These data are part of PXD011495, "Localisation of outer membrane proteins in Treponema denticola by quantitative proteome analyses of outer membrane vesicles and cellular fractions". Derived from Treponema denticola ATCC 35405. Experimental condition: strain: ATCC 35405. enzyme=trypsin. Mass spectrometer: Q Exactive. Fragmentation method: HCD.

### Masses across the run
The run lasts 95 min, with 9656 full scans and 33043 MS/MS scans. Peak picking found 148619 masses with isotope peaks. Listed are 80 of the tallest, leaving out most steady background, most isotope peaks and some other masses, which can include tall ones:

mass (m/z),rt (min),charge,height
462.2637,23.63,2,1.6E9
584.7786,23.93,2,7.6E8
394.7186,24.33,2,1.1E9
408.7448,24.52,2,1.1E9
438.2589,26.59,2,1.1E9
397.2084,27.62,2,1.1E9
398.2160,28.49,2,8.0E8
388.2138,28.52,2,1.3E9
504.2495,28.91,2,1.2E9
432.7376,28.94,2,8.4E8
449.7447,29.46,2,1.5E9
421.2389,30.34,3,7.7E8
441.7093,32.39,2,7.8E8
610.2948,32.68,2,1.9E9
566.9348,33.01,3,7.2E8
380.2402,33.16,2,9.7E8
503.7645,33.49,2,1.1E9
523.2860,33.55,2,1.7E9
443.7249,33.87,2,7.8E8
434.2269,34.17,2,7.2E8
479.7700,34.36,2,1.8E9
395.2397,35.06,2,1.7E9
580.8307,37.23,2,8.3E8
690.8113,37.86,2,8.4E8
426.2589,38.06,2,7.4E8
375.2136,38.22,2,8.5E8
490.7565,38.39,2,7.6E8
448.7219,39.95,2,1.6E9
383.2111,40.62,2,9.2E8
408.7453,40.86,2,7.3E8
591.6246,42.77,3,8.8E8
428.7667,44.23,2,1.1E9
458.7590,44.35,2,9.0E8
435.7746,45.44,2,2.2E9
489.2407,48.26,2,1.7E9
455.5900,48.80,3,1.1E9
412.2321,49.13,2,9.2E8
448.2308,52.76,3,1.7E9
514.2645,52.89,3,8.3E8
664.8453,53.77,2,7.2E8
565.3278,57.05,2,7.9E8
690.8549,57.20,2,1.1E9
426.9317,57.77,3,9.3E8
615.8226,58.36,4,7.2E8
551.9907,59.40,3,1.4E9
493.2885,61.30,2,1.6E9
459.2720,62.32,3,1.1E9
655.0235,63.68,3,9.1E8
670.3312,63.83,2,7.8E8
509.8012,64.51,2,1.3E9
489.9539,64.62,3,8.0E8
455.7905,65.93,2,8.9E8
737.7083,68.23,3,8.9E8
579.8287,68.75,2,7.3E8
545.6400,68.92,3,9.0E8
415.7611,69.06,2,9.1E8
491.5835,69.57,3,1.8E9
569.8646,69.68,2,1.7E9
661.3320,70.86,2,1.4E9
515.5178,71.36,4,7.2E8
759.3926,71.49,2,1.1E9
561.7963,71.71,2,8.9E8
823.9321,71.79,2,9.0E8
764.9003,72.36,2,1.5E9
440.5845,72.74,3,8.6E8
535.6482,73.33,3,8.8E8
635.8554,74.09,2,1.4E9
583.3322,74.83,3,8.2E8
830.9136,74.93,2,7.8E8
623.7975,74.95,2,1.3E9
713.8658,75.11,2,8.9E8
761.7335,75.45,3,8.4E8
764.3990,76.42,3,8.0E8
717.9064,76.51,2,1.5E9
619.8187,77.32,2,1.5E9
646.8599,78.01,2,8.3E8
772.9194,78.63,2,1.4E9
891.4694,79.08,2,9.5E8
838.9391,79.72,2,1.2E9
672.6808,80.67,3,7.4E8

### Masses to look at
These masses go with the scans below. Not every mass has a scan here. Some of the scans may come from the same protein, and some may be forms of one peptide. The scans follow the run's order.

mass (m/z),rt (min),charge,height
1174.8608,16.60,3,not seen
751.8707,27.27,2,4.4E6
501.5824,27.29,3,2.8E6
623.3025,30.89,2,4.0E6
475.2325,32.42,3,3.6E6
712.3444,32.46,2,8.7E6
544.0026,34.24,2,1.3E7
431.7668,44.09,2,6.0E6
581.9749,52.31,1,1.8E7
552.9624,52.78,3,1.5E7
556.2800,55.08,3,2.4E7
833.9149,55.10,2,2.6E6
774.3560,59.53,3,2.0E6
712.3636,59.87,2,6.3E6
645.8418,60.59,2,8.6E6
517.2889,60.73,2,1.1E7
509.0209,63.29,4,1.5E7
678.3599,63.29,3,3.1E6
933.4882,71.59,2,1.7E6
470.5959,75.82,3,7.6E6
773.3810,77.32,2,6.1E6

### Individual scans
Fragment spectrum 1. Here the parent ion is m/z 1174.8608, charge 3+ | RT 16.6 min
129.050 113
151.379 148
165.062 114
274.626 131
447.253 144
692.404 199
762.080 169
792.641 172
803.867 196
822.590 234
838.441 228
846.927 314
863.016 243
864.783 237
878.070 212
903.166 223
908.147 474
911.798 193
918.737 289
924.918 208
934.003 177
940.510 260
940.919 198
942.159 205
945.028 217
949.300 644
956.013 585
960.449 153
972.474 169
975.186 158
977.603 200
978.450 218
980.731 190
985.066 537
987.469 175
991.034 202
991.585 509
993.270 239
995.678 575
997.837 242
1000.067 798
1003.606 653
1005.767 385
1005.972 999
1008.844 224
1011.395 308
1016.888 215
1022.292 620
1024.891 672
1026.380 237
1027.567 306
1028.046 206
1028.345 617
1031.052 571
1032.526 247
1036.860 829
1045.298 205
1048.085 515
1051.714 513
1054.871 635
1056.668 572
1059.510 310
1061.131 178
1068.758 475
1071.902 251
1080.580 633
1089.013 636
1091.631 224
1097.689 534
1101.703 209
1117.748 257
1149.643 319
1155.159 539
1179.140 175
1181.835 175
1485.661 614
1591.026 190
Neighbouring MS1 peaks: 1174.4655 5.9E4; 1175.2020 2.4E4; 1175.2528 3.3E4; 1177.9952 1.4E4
Sequence: no peptide assigned

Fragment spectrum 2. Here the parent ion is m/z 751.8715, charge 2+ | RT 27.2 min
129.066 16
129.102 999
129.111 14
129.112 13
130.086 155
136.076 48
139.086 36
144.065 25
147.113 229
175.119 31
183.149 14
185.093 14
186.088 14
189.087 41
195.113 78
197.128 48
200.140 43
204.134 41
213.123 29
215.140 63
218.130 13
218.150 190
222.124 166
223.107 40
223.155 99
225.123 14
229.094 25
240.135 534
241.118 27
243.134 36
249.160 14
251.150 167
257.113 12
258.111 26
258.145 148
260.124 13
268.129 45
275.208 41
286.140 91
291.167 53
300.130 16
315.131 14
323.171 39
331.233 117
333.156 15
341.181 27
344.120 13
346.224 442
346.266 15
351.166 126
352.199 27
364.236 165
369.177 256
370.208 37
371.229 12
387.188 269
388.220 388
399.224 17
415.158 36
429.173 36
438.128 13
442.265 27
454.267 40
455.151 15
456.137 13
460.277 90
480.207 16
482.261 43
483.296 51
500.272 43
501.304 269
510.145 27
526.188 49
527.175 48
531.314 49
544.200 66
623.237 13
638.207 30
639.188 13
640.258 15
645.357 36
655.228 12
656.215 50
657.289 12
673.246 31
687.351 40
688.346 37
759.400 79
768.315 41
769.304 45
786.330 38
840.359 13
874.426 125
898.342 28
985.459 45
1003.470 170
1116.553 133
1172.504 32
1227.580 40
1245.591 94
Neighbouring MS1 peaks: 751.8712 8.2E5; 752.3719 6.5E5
Sequence: EKEIEDNNAELAK
Reliability: high, 99%
Protein: Flagellar Assembly Protein A N-terminal region domain-containing protein (TDE_1398, Q73MV8)
Ion assignments: y1-H2O at 129.102 | b2-H2O at 240.135 | b3 at 387.188 | b3-H2O at 369.177 | y1 at 147.113 | y2 at 218.150 | y9 at 1003.470 | y1-NH3 at 130.086 | b2 at 258.145 | y10 at 1116.553 | y8 at 874.426 | y3 at 331.233 | y11 at 1245.591 | y4 at 460.277 | y7 at 759.400 | y5 at 531.314 | y9-H2O at 985.459 | y2-H2O at 200.140 | b4-H2O at 482.261 | b4 at 500.272 | y11-H2O at 1227.580 | y12++ at 687.351 | internal-DNNA at 415.158 | internal-NNAE at 429.173 | y6 at 645.357 | b10 at 1172.504 | y4-H2O at 442.265 | b2-NH3 at 241.118 | internal-NNA at 300.130 | internal-NAE at 315.131 | internal-DNN at 344.120 | internal-KEI at 371.229

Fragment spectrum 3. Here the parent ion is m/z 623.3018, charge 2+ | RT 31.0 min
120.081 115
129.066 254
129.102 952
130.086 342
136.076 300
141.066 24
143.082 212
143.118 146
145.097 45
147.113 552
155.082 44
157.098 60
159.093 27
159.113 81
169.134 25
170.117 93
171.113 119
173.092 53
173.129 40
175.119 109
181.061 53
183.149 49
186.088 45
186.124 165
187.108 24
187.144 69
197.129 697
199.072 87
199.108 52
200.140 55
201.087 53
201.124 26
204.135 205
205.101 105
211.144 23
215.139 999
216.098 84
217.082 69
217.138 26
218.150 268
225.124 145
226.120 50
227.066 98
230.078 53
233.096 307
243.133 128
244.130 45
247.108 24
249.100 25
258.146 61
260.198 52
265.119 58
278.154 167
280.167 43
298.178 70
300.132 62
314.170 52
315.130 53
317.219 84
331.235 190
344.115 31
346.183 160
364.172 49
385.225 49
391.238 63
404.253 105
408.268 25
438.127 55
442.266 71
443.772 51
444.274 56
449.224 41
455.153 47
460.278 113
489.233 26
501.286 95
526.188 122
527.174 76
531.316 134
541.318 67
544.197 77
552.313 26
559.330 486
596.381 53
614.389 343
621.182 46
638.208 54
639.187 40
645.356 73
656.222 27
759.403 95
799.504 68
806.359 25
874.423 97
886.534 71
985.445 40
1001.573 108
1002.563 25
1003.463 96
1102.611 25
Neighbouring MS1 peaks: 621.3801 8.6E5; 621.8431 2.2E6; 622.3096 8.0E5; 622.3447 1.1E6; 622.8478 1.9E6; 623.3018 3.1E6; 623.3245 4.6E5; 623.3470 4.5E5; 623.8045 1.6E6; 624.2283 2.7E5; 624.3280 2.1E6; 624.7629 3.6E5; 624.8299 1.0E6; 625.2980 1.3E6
Against scan 2, this peptide measures about 257.14 Da lighter. Recurring here: scan 2's y2, y3, y4, y5, y6, y7, y8 and y9. Shifted by that mass: that scan's b4 to 243.133 (b2 here).
Sequence: EIEDNNAELAK
Reliability: high, 99%
Protein: Flagellar Assembly Protein A N-terminal region domain-containing protein (TDE_1398, Q73MV8)
Ion assignments: a2 at 215.139 | y1-H2O at 129.102 | y1 at 147.113 | y1-NH3 at 130.086 | y2 at 218.150 | y3 at 331.235 | b2-H2O at 225.124 | y5 at 531.316 | b2 at 243.133 | y4 at 460.278 | y8 at 874.423 | y9 at 1003.463 | y7 at 759.403 | y6 at 645.356 | y4-H2O at 442.266 | internal-NNA at 300.132 | y2-H2O at 200.140 | internal-NAE at 315.130 | internal-AEL at 314.170 | y9-H2O at 985.445 | y2-NH3 at 201.124

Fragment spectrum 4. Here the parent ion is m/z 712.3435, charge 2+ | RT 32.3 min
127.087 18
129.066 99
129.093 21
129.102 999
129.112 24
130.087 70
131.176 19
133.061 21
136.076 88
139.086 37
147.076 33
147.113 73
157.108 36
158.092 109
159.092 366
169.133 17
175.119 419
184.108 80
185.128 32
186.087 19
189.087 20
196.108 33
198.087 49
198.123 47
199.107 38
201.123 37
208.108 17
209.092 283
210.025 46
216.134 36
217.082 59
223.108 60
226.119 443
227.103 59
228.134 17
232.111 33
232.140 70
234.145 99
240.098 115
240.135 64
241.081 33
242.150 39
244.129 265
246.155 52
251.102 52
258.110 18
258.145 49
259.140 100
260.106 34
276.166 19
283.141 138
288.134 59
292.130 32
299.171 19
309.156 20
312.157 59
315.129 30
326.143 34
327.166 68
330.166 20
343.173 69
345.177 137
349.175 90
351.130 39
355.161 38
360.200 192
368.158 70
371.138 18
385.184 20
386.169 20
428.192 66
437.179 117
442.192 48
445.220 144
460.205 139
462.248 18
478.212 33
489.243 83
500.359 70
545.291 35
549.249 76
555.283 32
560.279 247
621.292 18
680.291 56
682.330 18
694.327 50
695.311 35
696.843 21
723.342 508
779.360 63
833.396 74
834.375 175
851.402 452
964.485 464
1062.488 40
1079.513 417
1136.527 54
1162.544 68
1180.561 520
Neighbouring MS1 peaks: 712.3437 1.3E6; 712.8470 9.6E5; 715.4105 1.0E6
Sequence: DKTDLQYAENAR
Reliability: high, 99%
Protein: Flagellar Assembly Protein A N-terminal region domain-containing protein (TDE_1398, Q73MV8)
Ion assignments: y10 at 1180.561 | y6 at 723.342 | y8 at 964.485 | y7 at 851.402 | b2-H2O at 226.119 | y1 at 175.119 | y9 at 1079.513 | b2 at 244.129 | y5 at 560.279 | y3 at 360.200 | y7-NH3 at 834.375 | b4 at 460.205 | b3 at 345.177 | y1-NH3 at 158.092 | imm(Y) at 136.076 | y4 at 489.243 | y7-H2O at 833.396 | y3-NH3 at 343.173 | y10-H2O at 1162.544 | b3-H2O at 327.166 | b2-NH3 at 227.103 | internal-TD at 217.082 | internal-TDL-H2O at 312.157 | y2 at 246.155 | b4-H2O at 442.192 | y9-NH3 at 1062.488 | internal-LQ at 242.150 | y1-H2O at 157.108 | a2 at 216.134 | internal-QY at 292.130 | b5-H2O at 555.283 | internal-AEN at 315.129 | imm(R) at 129.112 | internal-TDL at 330.166 | internal-AENA at 386.169 | internal-TD-CO at 189.087 | internal-NA at 186.087

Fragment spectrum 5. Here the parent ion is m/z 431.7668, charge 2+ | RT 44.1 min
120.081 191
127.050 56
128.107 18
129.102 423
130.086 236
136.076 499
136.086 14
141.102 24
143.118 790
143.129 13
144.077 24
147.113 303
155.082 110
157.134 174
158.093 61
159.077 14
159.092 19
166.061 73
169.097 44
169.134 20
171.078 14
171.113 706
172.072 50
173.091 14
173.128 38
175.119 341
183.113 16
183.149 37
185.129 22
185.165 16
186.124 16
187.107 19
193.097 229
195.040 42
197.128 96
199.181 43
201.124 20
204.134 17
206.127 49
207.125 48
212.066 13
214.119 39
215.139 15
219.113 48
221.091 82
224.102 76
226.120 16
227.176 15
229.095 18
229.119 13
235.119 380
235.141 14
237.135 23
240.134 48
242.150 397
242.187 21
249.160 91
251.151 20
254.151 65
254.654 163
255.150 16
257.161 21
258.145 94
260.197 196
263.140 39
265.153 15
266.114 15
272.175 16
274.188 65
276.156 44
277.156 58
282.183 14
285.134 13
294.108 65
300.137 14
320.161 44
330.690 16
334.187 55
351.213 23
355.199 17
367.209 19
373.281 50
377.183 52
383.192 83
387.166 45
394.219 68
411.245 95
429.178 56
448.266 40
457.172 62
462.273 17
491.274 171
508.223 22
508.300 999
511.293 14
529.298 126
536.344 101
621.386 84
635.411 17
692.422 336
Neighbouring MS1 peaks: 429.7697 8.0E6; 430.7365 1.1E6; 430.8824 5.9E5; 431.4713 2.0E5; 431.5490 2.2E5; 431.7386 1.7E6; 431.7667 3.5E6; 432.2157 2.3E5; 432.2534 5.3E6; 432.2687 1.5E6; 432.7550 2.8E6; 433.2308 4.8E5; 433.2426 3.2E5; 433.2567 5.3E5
Sequence: GIAIPHVR
Reliability: high, 99%
Protein: DNA-binding protein/PTS system, IIA component (TDE_1079, Q73NS3)
Ion assignments: y4 at 508.300 | a2 at 143.118 | b2 at 171.113 | b3 at 242.150 | internal-PH at 235.119 | y1 at 175.119 | y6 at 692.422 | internal-IA-CO at 157.134 | y4-NH3 at 491.274 | y4++ at 254.654 | y3 at 411.245 | y5 at 621.386 | y3-NH3 at 394.219 | y2 at 274.188 | y1-NH3 at 158.093 | internal-PHV at 334.187 | internal-PH-CO at 207.125 | internal-HV at 237.135 | internal-IA at 185.129 | y2-NH3 at 257.161 | internal-AIP at 282.183

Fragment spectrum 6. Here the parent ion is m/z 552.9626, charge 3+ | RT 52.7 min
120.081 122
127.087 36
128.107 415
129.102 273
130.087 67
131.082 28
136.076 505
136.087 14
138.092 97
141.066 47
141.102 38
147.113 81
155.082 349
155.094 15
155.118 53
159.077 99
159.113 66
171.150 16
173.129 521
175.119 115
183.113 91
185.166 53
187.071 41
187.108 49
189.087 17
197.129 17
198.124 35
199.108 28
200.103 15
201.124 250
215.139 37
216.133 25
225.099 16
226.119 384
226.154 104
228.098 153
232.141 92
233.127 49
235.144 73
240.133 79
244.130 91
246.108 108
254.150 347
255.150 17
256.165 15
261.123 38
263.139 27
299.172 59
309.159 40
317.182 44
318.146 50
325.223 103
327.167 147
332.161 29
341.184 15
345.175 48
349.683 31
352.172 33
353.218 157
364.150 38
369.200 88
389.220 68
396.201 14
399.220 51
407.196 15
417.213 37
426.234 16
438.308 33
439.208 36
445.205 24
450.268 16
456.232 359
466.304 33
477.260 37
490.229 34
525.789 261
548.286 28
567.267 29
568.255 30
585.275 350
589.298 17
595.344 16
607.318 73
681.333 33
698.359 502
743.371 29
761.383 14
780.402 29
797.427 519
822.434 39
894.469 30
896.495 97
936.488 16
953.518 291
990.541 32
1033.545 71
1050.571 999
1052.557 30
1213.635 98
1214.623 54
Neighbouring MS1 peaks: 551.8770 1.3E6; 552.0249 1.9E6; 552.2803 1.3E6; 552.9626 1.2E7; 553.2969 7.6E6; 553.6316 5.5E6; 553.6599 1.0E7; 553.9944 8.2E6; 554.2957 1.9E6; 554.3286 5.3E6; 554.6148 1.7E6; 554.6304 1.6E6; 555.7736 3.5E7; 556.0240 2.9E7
Sequence: VTGSVYPGVVLESHGR
Reliability: high, 99%
Protein: Flagellar Assembly Protein A N-terminal region domain-containing protein (TDE_1398, Q73MV8)
Ion assignments: y10 at 1050.571 | a2 at 173.129 | y7 at 797.427 | imm(Y) at 136.076 | y6 at 698.359 | internal-GSV-H2O at 226.119 | y4 at 456.232 | y5 at 585.275 | internal-PG at 155.082 | internal-PGV at 254.150 | y9 at 953.518 | y10++ at 525.789 | b2 at 201.124 | internal-PGVV at 353.218 | internal-TGS-H2O at 228.098 | b4-H2O at 327.167 | y1 at 175.119 | internal-TGS at 246.108 | internal-TG at 159.077 | y11 at 1213.635 | y8 at 896.495 | y2 at 232.141 | internal-GSV at 244.130 | b2-H2O at 183.113 | y3 at 369.200 | b3-H2O at 240.133 | internal-VY-CO at 235.144 | y10-NH3 at 1033.545 | internal-SV-CO at 159.113 | y7++ at 399.220 | internal-YPG at 318.146 | internal-YP-CO at 233.127 | internal-SV at 187.108 | b4 at 345.175 | internal-TG-H2O at 141.066 | a4 at 317.182 | internal-YP at 261.123 | y9++ at 477.260 | internal-VYPG at 417.213 | y4-NH3 at 439.208 | internal-PG-CO at 127.087 | y3-NH3 at 352.172 | internal-PGVVL at 466.304 | y6-NH3 at 681.333 | y6++ at 349.683 | b8-H2O at 743.371 | y7-NH3 at 780.402 | y5-H2O at 567.267 | internal-TG-CO at 131.082 | internal-VY at 263.139 | b6-H2O at 589.298 | internal-SH at 225.099 | y9-NH3 at 936.488 | b5-H2O at 426.234 | internal-PGVVLE at 595.344 | internal-GVV at 256.165 | internal-GSVY at 407.196 | b8 at 761.383

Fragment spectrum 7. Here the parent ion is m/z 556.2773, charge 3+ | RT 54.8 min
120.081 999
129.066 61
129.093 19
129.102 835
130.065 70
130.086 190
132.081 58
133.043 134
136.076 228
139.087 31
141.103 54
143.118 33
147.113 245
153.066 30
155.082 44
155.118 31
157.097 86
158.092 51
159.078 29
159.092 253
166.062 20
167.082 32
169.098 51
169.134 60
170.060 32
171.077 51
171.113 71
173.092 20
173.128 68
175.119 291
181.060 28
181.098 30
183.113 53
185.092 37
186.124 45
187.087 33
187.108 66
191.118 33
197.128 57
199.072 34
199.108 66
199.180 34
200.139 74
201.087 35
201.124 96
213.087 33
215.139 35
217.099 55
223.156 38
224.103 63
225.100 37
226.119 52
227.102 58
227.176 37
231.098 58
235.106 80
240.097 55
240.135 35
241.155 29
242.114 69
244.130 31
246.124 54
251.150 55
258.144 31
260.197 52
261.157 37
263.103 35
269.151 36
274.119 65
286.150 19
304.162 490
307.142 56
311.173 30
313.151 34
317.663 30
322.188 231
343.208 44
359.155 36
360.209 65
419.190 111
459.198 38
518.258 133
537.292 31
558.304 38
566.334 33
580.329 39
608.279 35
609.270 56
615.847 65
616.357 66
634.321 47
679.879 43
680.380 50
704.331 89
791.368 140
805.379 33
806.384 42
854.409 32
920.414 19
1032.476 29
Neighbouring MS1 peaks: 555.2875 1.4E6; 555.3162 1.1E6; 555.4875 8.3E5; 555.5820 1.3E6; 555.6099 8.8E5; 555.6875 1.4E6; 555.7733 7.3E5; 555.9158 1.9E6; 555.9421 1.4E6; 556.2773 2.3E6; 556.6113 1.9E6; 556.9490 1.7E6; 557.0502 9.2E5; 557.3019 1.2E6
Sequence: FKKDDIESWVDER
Reliability: fairly high, 95%
Protein: DNA-binding protein/PTS system, IIA component (TDE_1079, Q73NS3)
Ion assignments: imm(F) at 120.081 | y2 at 304.162 | y1 at 175.119 | imm(W) at 159.092 | y6 at 791.368 | y4 at 518.258 | y3 at 419.190 | y5 at 704.331 | y1-NH3 at 158.092 | b5 at 634.321 | internal-KDD at 359.155 | b5++ at 317.663 | y7 at 920.414 | y2-H2O at 286.150

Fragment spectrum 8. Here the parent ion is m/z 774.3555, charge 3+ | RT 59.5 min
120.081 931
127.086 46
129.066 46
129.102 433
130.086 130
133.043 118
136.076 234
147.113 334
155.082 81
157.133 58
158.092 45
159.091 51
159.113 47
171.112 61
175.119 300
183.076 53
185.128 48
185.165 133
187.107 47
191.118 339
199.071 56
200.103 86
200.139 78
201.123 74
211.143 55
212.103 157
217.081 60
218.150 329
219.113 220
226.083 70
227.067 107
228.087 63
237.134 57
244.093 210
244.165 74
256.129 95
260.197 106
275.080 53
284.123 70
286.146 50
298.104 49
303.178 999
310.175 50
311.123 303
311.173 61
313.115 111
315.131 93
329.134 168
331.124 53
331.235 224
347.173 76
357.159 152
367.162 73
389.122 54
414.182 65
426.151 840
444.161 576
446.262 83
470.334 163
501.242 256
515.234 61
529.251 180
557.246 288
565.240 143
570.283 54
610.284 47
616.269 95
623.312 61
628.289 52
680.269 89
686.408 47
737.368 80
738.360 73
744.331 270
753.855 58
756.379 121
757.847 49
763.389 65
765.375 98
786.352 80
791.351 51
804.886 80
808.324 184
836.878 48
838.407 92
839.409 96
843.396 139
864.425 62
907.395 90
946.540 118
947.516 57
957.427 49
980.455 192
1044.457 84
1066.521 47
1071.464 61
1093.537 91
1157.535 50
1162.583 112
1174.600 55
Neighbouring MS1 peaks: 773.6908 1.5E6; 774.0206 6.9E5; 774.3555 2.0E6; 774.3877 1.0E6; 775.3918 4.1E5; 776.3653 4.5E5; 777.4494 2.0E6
Sequence: unidentified

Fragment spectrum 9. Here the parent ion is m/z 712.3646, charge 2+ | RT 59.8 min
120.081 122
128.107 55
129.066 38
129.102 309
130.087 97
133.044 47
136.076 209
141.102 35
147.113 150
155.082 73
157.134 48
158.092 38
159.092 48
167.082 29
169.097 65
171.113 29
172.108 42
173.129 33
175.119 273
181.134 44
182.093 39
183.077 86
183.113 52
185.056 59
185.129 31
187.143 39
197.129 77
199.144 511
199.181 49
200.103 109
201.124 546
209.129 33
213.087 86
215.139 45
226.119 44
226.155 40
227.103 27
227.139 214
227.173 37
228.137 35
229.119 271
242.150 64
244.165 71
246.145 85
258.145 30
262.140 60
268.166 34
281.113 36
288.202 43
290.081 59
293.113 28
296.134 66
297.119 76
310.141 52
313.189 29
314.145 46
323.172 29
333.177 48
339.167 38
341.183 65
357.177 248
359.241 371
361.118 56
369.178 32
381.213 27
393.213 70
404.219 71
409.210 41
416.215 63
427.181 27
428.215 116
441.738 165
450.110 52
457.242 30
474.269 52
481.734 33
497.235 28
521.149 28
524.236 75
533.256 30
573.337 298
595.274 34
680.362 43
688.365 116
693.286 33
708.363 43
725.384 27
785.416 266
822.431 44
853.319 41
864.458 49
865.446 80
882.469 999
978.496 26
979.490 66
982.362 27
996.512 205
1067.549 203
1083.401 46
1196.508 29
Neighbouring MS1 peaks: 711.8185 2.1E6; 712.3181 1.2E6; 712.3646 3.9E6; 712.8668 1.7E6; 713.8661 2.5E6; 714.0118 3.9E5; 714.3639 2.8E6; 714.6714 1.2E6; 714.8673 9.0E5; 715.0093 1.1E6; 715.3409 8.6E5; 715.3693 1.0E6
Sequence: DLQANPPDVDALR
Reliability: high, 99%
Protein: Flagellar Assembly Protein A N-terminal region domain-containing protein (TDE_1398, Q73MV8)
Ion assignments: y8 at 882.469 | a2 at 201.124 | y3 at 359.241 | y5 at 573.337 | y1 at 175.119 | b2 at 229.119 | y7 at 785.416 | b3 at 357.177 | y9 at 996.512 | y10 at 1067.549 | y8++ at 441.738 | b4 at 428.215 | y6 at 688.365 | internal-QA at 200.103 | internal-PD at 213.087 | y8-NH3 at 865.446 | internal-PPDVD at 524.236 | y7++ at 393.213 | y9-NH3 at 979.490 | internal-LQ at 242.150 | internal-PPD at 310.141 | y4 at 474.269 | y8-H2O at 864.458 | internal-AL-CO at 157.134 | internal-QAN at 314.145 | y2 at 288.202 | internal-QA-CO at 172.108 | internal-PPDV at 409.210 | b3-H2O at 339.167 | y1-NH3 at 158.092 | internal-PPDVDA at 595.274 | internal-AL at 185.129 | y4-NH3 at 457.242 | internal-LQA at 313.189 | internal-PDVD at 427.181 | y9-H2O at 978.496

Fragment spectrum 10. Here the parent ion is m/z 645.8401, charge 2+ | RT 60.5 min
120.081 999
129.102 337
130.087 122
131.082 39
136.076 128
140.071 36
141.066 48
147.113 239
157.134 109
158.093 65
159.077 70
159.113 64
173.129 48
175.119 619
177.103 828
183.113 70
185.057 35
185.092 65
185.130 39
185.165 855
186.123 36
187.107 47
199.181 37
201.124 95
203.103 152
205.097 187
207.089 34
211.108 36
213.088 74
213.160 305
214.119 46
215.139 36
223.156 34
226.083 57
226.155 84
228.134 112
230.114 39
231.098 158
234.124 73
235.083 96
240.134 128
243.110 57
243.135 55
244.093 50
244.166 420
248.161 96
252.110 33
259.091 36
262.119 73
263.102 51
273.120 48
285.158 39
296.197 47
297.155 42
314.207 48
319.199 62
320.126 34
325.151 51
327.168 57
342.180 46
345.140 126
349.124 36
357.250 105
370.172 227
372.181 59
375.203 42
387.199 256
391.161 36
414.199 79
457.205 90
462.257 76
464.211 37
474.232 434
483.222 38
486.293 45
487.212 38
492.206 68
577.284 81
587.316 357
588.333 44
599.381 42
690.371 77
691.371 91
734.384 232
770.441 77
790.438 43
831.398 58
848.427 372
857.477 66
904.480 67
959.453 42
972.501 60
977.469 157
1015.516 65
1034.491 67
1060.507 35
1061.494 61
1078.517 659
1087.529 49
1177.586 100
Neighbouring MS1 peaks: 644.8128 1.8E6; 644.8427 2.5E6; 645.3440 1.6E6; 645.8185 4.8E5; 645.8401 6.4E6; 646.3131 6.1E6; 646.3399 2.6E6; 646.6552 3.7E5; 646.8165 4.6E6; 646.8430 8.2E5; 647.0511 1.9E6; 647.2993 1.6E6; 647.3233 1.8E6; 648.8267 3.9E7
Sequence: IVTENFLSPDR
Reliability: high, 99%
Protein: DNA-binding protein/PTS system, IIA component (TDE_1079, Q73NS3)
Ion assignments: imm(F) at 120.081 | a2 at 185.165 | y9 at 1078.517 | y1 at 175.119 | y4 at 474.232 | y7 at 848.427 | y5 at 587.316 | b2 at 213.160 | y3 at 387.199 | y6 at 734.384 | y3-NH3 at 370.172 | internal-TE at 231.098 | y8 at 977.469 | internal-TE-CO at 203.103 | internal-TEN at 345.140 | y10 at 1177.586 | internal-VT at 201.124 | y4-NH3 at 457.205 | internal-PD at 213.088 | internal-NF at 262.119 | internal-NF-CO at 234.124 | internal-VT-H2O at 183.113 | internal-TENF at 492.206 | b8 at 904.480 | y1-NH3 at 158.093 | internal-SP at 185.092 | y9-NH3 at 1061.494 | y7-NH3 at 831.398 | internal-EN-H2O at 226.083 | internal-EN at 244.093 | internal-VT-CO at 173.129 | b3 at 314.207 | y2-NH3 at 273.120 | b3-H2O at 296.197 | y8-H2O at 959.453 | internal-NFL at 375.203 | y5-H2O++ at 285.158 | internal-ENF at 391.161 | y9-H2O at 1060.507

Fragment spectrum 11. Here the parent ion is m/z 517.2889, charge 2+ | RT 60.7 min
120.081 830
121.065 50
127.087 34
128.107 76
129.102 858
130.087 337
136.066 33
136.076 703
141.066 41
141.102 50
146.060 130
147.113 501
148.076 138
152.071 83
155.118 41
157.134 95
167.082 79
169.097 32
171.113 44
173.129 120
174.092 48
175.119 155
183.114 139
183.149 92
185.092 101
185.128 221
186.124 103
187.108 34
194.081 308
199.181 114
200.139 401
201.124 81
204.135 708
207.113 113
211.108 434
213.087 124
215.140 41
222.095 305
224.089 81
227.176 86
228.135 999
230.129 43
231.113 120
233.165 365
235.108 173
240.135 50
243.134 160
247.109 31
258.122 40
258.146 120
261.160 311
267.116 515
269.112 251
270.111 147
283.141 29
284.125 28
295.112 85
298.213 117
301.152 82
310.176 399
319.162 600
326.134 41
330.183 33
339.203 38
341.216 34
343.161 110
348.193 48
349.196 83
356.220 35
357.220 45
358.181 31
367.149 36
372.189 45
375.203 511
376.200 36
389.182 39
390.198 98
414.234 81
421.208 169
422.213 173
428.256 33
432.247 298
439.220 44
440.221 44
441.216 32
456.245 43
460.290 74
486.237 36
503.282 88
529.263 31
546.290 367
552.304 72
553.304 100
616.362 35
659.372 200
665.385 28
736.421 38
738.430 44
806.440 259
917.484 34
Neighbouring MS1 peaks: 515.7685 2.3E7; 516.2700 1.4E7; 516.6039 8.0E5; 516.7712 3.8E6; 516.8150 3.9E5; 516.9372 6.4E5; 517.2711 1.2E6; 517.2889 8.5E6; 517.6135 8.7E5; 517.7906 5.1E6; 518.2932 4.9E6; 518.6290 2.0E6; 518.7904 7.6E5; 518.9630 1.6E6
Sequence: VQFLNIDGK
Reliability: high, 99%
Protein: Peptide deformylase (def, Q73M64)
Ion assignments: b2 at 228.135 | y1-H2O at 129.102 | imm(F) at 120.081 | y2 at 204.135 | y3 at 319.162 | b3 at 375.203 | y1 at 147.113 | b2-NH3 at 211.108 | a2 at 200.139 | y5 at 546.290 | internal-FL-CO at 233.165 | y1-NH3 at 130.087 | internal-FL at 261.160 | y4 at 432.247 | y7 at 806.440 | y6 at 659.372 | internal-NID at 343.161 | y2-H2O at 186.124 | y3-H2O at 301.152 | y4-H2O at 414.234 | internal-LNID at 456.245 | y2-NH3 at 187.108 | internal-LNI at 341.216 | b3-NH3 at 358.181 | y5-NH3 at 529.263
Probable second peptide in the scan: MYALIEYK/2 at m/z 515.77, with b2 at 295.112 | y2 at 310.176 | y3 at 439.220 | y4 at 552.304 | y5 at 665.385 | y6 at 736.421

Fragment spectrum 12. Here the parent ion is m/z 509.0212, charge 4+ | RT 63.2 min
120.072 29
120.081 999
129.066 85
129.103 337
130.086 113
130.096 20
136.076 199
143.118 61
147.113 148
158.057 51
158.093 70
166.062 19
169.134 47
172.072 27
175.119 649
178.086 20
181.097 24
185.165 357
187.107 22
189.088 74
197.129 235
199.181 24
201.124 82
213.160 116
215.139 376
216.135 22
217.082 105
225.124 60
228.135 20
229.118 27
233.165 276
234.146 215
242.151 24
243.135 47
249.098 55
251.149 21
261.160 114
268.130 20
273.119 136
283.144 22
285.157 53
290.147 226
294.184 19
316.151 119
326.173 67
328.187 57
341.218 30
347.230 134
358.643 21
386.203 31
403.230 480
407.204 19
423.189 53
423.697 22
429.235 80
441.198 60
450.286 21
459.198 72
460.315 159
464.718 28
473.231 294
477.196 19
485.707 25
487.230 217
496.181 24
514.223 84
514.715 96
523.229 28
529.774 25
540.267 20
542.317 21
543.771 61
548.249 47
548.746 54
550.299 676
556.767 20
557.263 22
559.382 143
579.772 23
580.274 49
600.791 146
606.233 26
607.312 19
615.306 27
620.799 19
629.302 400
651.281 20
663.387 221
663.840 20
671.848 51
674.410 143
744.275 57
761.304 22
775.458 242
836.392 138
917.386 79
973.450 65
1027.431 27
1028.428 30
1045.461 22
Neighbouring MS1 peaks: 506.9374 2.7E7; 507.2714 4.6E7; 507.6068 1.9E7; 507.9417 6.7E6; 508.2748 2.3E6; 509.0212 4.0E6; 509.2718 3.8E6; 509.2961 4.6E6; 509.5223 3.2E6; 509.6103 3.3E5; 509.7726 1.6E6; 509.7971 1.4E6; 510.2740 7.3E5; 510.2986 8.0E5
Sequence: VIQHENDHLNGILFIDR
Reliability: high, 99%
Protein: Peptide deformylase (def, Q73M64)
Ion assignments: imm(F) at 120.081 | y4 at 550.299 | y1 at 175.119 | y3 at 403.230 | b11++ at 629.302 | a2 at 185.165 | internal-LF-CO at 233.165 | y2 at 290.147 | y5 at 663.387 | b8++ at 487.230 | b10++ at 600.791 | b7 at 836.392 | y2-NH3 at 273.119 | b2 at 213.160 | internal-LF at 261.160 | internal-ID-CO at 201.124 | y1-NH3 at 158.093 | b8 at 973.450 | b9++ at 543.771 | internal-LNG at 285.157 | y3-NH3 at 386.203 | b3 at 341.218 | internal-ID at 229.118 | internal-NG at 172.072 | internal-HEND at 496.181 | internal-IQ at 242.151 | internal-HL at 251.149 | internal-LN at 228.135

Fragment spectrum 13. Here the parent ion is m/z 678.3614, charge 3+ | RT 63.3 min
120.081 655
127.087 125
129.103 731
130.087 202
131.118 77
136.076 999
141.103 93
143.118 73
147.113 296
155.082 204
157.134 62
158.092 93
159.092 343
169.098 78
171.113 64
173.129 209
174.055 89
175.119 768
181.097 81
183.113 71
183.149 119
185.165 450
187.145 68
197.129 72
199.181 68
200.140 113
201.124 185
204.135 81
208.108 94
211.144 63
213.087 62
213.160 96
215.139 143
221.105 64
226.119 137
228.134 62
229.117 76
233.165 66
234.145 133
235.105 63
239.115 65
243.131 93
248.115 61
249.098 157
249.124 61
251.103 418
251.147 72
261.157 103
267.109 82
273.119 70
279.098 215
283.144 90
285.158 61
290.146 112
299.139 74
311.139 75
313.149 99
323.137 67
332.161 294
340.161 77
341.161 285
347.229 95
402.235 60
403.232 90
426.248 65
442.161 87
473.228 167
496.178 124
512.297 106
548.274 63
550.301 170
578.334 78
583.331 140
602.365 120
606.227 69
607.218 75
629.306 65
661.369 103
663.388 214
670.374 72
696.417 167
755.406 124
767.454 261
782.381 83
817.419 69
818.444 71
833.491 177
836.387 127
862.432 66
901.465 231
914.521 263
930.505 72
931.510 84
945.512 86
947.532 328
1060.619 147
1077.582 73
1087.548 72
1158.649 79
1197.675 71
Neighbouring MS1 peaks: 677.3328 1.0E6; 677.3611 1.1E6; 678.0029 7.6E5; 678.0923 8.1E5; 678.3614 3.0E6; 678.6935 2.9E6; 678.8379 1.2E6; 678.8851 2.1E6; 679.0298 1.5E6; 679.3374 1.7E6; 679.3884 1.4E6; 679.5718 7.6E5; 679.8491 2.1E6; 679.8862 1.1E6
The same neutral mass as scan 12, at another charge and at about the same time. Shared peaks include scan 12's b2, b7, b11++, y1, y2, y3, y4 and y5.
Sequence: VIQHENDHLNGILFIDR
Reliability: high, 99%
Protein: Peptide deformylase (def, Q73M64)
Ion assignments: y1 at 175.119 | imm(F) at 120.081 | a2 at 185.165 | y8 at 947.532 | y5 at 663.388 | y7 at 833.491 | y4 at 550.301 | y9 at 1060.619 | b7 at 836.387 | internal-HEND at 496.178 | y2 at 290.146 | b2 at 213.160 | y1-NH3 at 158.092 | y3 at 403.232 | y8-NH3 M+1 at 931.510 | y8-NH3 at 930.505 | y10 at 1197.675 | y2-NH3 at 273.119 | b11++ at 629.306 | internal-LNG at 285.158

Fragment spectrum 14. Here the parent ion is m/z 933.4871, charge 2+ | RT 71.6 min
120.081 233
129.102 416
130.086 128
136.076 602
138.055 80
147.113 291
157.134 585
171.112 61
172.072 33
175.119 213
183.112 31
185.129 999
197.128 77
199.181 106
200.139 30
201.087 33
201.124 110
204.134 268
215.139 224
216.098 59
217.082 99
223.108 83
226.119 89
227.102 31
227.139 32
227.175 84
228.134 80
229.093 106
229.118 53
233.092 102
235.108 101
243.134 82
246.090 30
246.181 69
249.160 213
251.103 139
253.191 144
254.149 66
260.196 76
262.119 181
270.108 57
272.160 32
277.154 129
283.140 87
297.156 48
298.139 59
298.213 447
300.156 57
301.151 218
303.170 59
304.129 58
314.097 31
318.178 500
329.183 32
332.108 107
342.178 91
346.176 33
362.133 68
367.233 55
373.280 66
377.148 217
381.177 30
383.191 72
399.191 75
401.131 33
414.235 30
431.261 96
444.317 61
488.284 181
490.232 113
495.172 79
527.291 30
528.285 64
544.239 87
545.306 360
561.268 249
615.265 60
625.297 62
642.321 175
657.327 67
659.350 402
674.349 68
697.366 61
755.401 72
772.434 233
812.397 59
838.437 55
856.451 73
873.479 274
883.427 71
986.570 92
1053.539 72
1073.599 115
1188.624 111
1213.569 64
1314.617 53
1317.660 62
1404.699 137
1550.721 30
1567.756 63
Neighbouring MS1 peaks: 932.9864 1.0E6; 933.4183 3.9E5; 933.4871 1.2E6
Sequence: ALIYSEDSLTLNGGINGK as its M+1 isotope
Reliability: high, 99%
Protein: Flagellar Assembly Protein A N-terminal region domain-containing protein (TDE_1398, Q73MV8)
Ion assignments: b2 at 185.129 | imm(Y) at 136.076 | a2 at 157.134 | y3 at 318.178 | b3 at 298.213 | y1-H2O at 129.102 | y7 at 659.350 | y6 at 545.306 | y1 at 147.113 | y9 at 873.479 | y2 at 204.134 | y8 at 772.434 | internal-LT at 215.139 | y3-NH3 at 301.151 | internal-IY-CO at 249.160 | y5 at 488.284 | y7-NH3 at 642.321 | internal-YS at 251.103 | y14 at 1404.699 | internal-IY at 277.154 | y1-NH3 at 130.086 | y11 at 1073.599 | y12 at 1188.624 | internal-SL at 201.124 | internal-SED at 332.108 | internal-LI-CO at 199.181 | internal-NGG at 229.093 | internal-YS-H2O at 233.092 | internal-SE at 217.082 | y4 at 431.261 | y10 at 986.570 | internal-LNGG at 342.178 | internal-LI at 227.175 | internal-YS-CO at 223.108 | internal-LN at 228.134 | internal-YSED at 495.172 | internal-LT-H2O at 197.128 | y9-NH3 at 856.451 | y8-NH3 at 755.401 | y6-NH3 at 528.285 | y15 at 1567.756 | y13 at 1317.660 | internal-GI at 171.112 | internal-NG at 172.072 | internal-TLN at 329.183 | internal-SED-H2O at 314.097 | internal-SL-H2O at 183.112 | internal-LN-CO at 200.139 | y4-NH3 at 414.235 | y15-NH3 at 1550.721

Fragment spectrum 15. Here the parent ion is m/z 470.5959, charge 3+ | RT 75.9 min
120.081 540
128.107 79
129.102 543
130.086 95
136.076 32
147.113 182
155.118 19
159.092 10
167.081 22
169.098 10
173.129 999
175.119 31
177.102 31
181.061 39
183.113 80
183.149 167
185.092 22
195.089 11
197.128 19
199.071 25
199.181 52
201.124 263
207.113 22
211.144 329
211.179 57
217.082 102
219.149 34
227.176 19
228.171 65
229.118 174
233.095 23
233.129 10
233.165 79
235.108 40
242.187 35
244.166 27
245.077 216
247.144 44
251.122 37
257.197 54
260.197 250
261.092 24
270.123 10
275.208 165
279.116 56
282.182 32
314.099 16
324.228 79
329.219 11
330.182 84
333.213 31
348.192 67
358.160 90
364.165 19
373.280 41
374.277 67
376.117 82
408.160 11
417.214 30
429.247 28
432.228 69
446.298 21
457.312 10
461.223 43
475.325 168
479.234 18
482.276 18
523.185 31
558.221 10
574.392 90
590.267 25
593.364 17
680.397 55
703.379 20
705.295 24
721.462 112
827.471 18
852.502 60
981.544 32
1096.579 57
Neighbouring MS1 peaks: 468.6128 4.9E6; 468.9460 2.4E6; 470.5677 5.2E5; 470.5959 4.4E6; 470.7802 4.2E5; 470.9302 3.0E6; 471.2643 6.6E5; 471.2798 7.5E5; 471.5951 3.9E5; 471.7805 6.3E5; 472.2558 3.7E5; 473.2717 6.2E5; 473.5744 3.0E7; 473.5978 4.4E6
Sequence: SLIDEMFVTVKK
Reliability: high, 99%
Protein: Peptide deformylase (def, Q73M64)
Ion assignments: a2 at 173.129 | y1-H2O at 129.102 | imm(F) at 120.081 | b2 at 201.124 | internal-DE at 245.077 | y1 at 147.113 | internal-ID at 229.118 | y4 at 475.325 | y2 at 275.208 | y6 at 721.462 | internal-DE-CO at 217.082 | y1-NH3 at 130.086 | internal-IDE at 358.160 | y5 at 574.392 | internal-FVT-H2O at 330.182 | internal-DEM at 376.117 | b2-H2O at 183.113 | y3 at 374.277 | internal-FVT at 348.192 | internal-VK at 228.171 | y7 at 852.502 | y9 at 1096.579 | internal-MF at 279.116 | y2-H2O at 257.197 | internal-LI-CO at 199.181 | internal-FV at 247.144 | internal-MF-CO at 251.122 | internal-FV-CO at 219.149 | y8 at 981.544 | internal-DEMF at 523.185 | internal-EM at 261.092 | internal-EM-CO at 233.095 | internal-LI at 227.176 | internal-MFVT at 479.234 | y8-H2O++ at 482.276 | internal-EMF at 408.160 | internal-TVK at 329.219 | y4-H2O at 457.312

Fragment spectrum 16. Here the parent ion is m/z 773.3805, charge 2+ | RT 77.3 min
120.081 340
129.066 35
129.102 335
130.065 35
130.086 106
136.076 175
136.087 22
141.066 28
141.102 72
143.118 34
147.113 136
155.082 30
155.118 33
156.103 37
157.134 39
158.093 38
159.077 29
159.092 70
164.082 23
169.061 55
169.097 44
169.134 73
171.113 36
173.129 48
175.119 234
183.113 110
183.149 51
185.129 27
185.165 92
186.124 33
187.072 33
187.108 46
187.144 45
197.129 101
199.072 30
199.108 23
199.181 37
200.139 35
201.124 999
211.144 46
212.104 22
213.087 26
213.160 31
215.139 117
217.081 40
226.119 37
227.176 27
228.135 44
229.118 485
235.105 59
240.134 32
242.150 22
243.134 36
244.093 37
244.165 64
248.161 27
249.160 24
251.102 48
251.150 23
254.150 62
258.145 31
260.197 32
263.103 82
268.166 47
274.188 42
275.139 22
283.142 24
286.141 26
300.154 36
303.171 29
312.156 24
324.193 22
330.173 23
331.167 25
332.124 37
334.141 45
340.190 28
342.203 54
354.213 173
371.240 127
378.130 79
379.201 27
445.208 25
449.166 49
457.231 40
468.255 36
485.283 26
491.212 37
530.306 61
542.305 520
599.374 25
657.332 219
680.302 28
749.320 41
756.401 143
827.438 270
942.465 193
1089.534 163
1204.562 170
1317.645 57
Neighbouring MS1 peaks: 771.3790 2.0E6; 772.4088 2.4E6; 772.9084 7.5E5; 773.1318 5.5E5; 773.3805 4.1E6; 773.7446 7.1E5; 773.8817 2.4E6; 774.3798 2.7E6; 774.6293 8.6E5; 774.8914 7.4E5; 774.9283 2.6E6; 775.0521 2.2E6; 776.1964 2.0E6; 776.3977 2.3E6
Sequence: DILDFDAVDGNPVR
Reliability: high, 99%
Protein: DNA-binding protein/PTS system, IIA component (TDE_1079, Q73NS3)
Ion assignments: a2 at 201.124 | y5 at 542.305 | b2 at 229.118 | imm(F) at 120.081 | y8 at 827.438 | y1 at 175.119 | y6 at 657.332 | y9 at 942.465 | y3-NH3 at 354.213 | y11 at 1204.562 | y10 at 1089.534 | y7 at 756.401 | y3 at 371.240 | internal-PV at 197.129 | internal-DF at 263.103 | internal-DFD at 378.130 | internal-PV-CO at 169.134 | y12 at 1317.645 | b3 at 342.203 | internal-DFDA at 449.166 | internal-FDA at 334.141 | y2 at 274.188 | b4 at 457.231 | y1-NH3 at 158.093 | internal-LDFD at 491.212 | internal-IL-CO at 199.181 | y4-NH3 at 468.255 | internal-AV at 171.113 | internal-AV-CO at 143.118 | internal-DA at 187.072 | internal-DA-CO at 159.077 | internal-IL at 227.176 | y4 at 485.283 | internal-DAV at 286.141 | internal-NP at 212.104 | b3-H2O at 324.193

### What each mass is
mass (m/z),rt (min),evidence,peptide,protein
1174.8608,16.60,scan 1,unknown,-
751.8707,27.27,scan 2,EKEIEDNNAELAK,Flagellar Assembly Protein A N-terminal region domain-containing protein (Q73MV8)
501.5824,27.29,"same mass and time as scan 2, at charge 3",EKEIEDNNAELAK,Flagellar Assembly Protein A N-terminal region domain-containing protein (Q73MV8)
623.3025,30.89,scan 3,EIEDNNAELAK,Flagellar Assembly Protein A N-terminal region domain-containing protein (Q73MV8)
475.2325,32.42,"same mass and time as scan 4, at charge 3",DKTDLQYAENAR,Flagellar Assembly Protein A N-terminal region domain-containing protein (Q73MV8)
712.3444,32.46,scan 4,DKTDLQYAENAR,Flagellar Assembly Protein A N-terminal region domain-containing protein (Q73MV8)
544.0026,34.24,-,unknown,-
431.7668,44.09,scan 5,GIAIPHVR,"DNA-binding protein/PTS system, IIA component (Q73NS3)"
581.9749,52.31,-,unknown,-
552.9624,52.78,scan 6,VTGSVYPGVVLESHGR,Flagellar Assembly Protein A N-terminal region domain-containing protein (Q73MV8)
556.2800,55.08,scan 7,FKKDDIESWVDER,"DNA-binding protein/PTS system, IIA component (Q73NS3)"
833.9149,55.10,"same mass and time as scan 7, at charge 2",FKKDDIESWVDER,"DNA-binding protein/PTS system, IIA component (Q73NS3)"
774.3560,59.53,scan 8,unknown,-
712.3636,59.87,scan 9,DLQANPPDVDALR,Flagellar Assembly Protein A N-terminal region domain-containing protein (Q73MV8)
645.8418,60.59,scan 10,IVTENFLSPDR,"DNA-binding protein/PTS system, IIA component (Q73NS3)"
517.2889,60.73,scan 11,VQFLNIDGK,def
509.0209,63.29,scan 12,VIQHENDHLNGILFIDR,def
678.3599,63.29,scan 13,VIQHENDHLNGILFIDR,def
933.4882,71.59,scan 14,ALIYSEDSLTLNGGINGK as its M+1 isotope,Flagellar Assembly Protein A N-terminal region domain-containing protein (Q73MV8)
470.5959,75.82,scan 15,SLIDEMFVTVKK,def
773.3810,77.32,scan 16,DILDFDAVDGNPVR,"DNA-binding protein/PTS system, IIA component (Q73NS3)"

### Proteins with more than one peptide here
- Scans 2, 3, 4, 6, 9 and 14: 6 peptides of Flagellar Assembly Protein A N-terminal region domain-containing protein (TDE_1398, Q73MV8). These scans cover residues 504-521, 530-541, 616-628, 632-644 and 678-693 of its 728 residues.
- Scans 5, 7, 10 and 16: 4 peptides of DNA-binding protein/PTS system, IIA component (TDE_1079, Q73NS3). These scans cover residues 28-40, 54-64, 114-121 and 138-151 of its 201 residues.
- Scans 11, 12, 13 and 15: 3 peptides of Peptide deformylase (def, Q73M64). These scans cover residues 27-38, 104-112 and 125-141 of its 169 residues.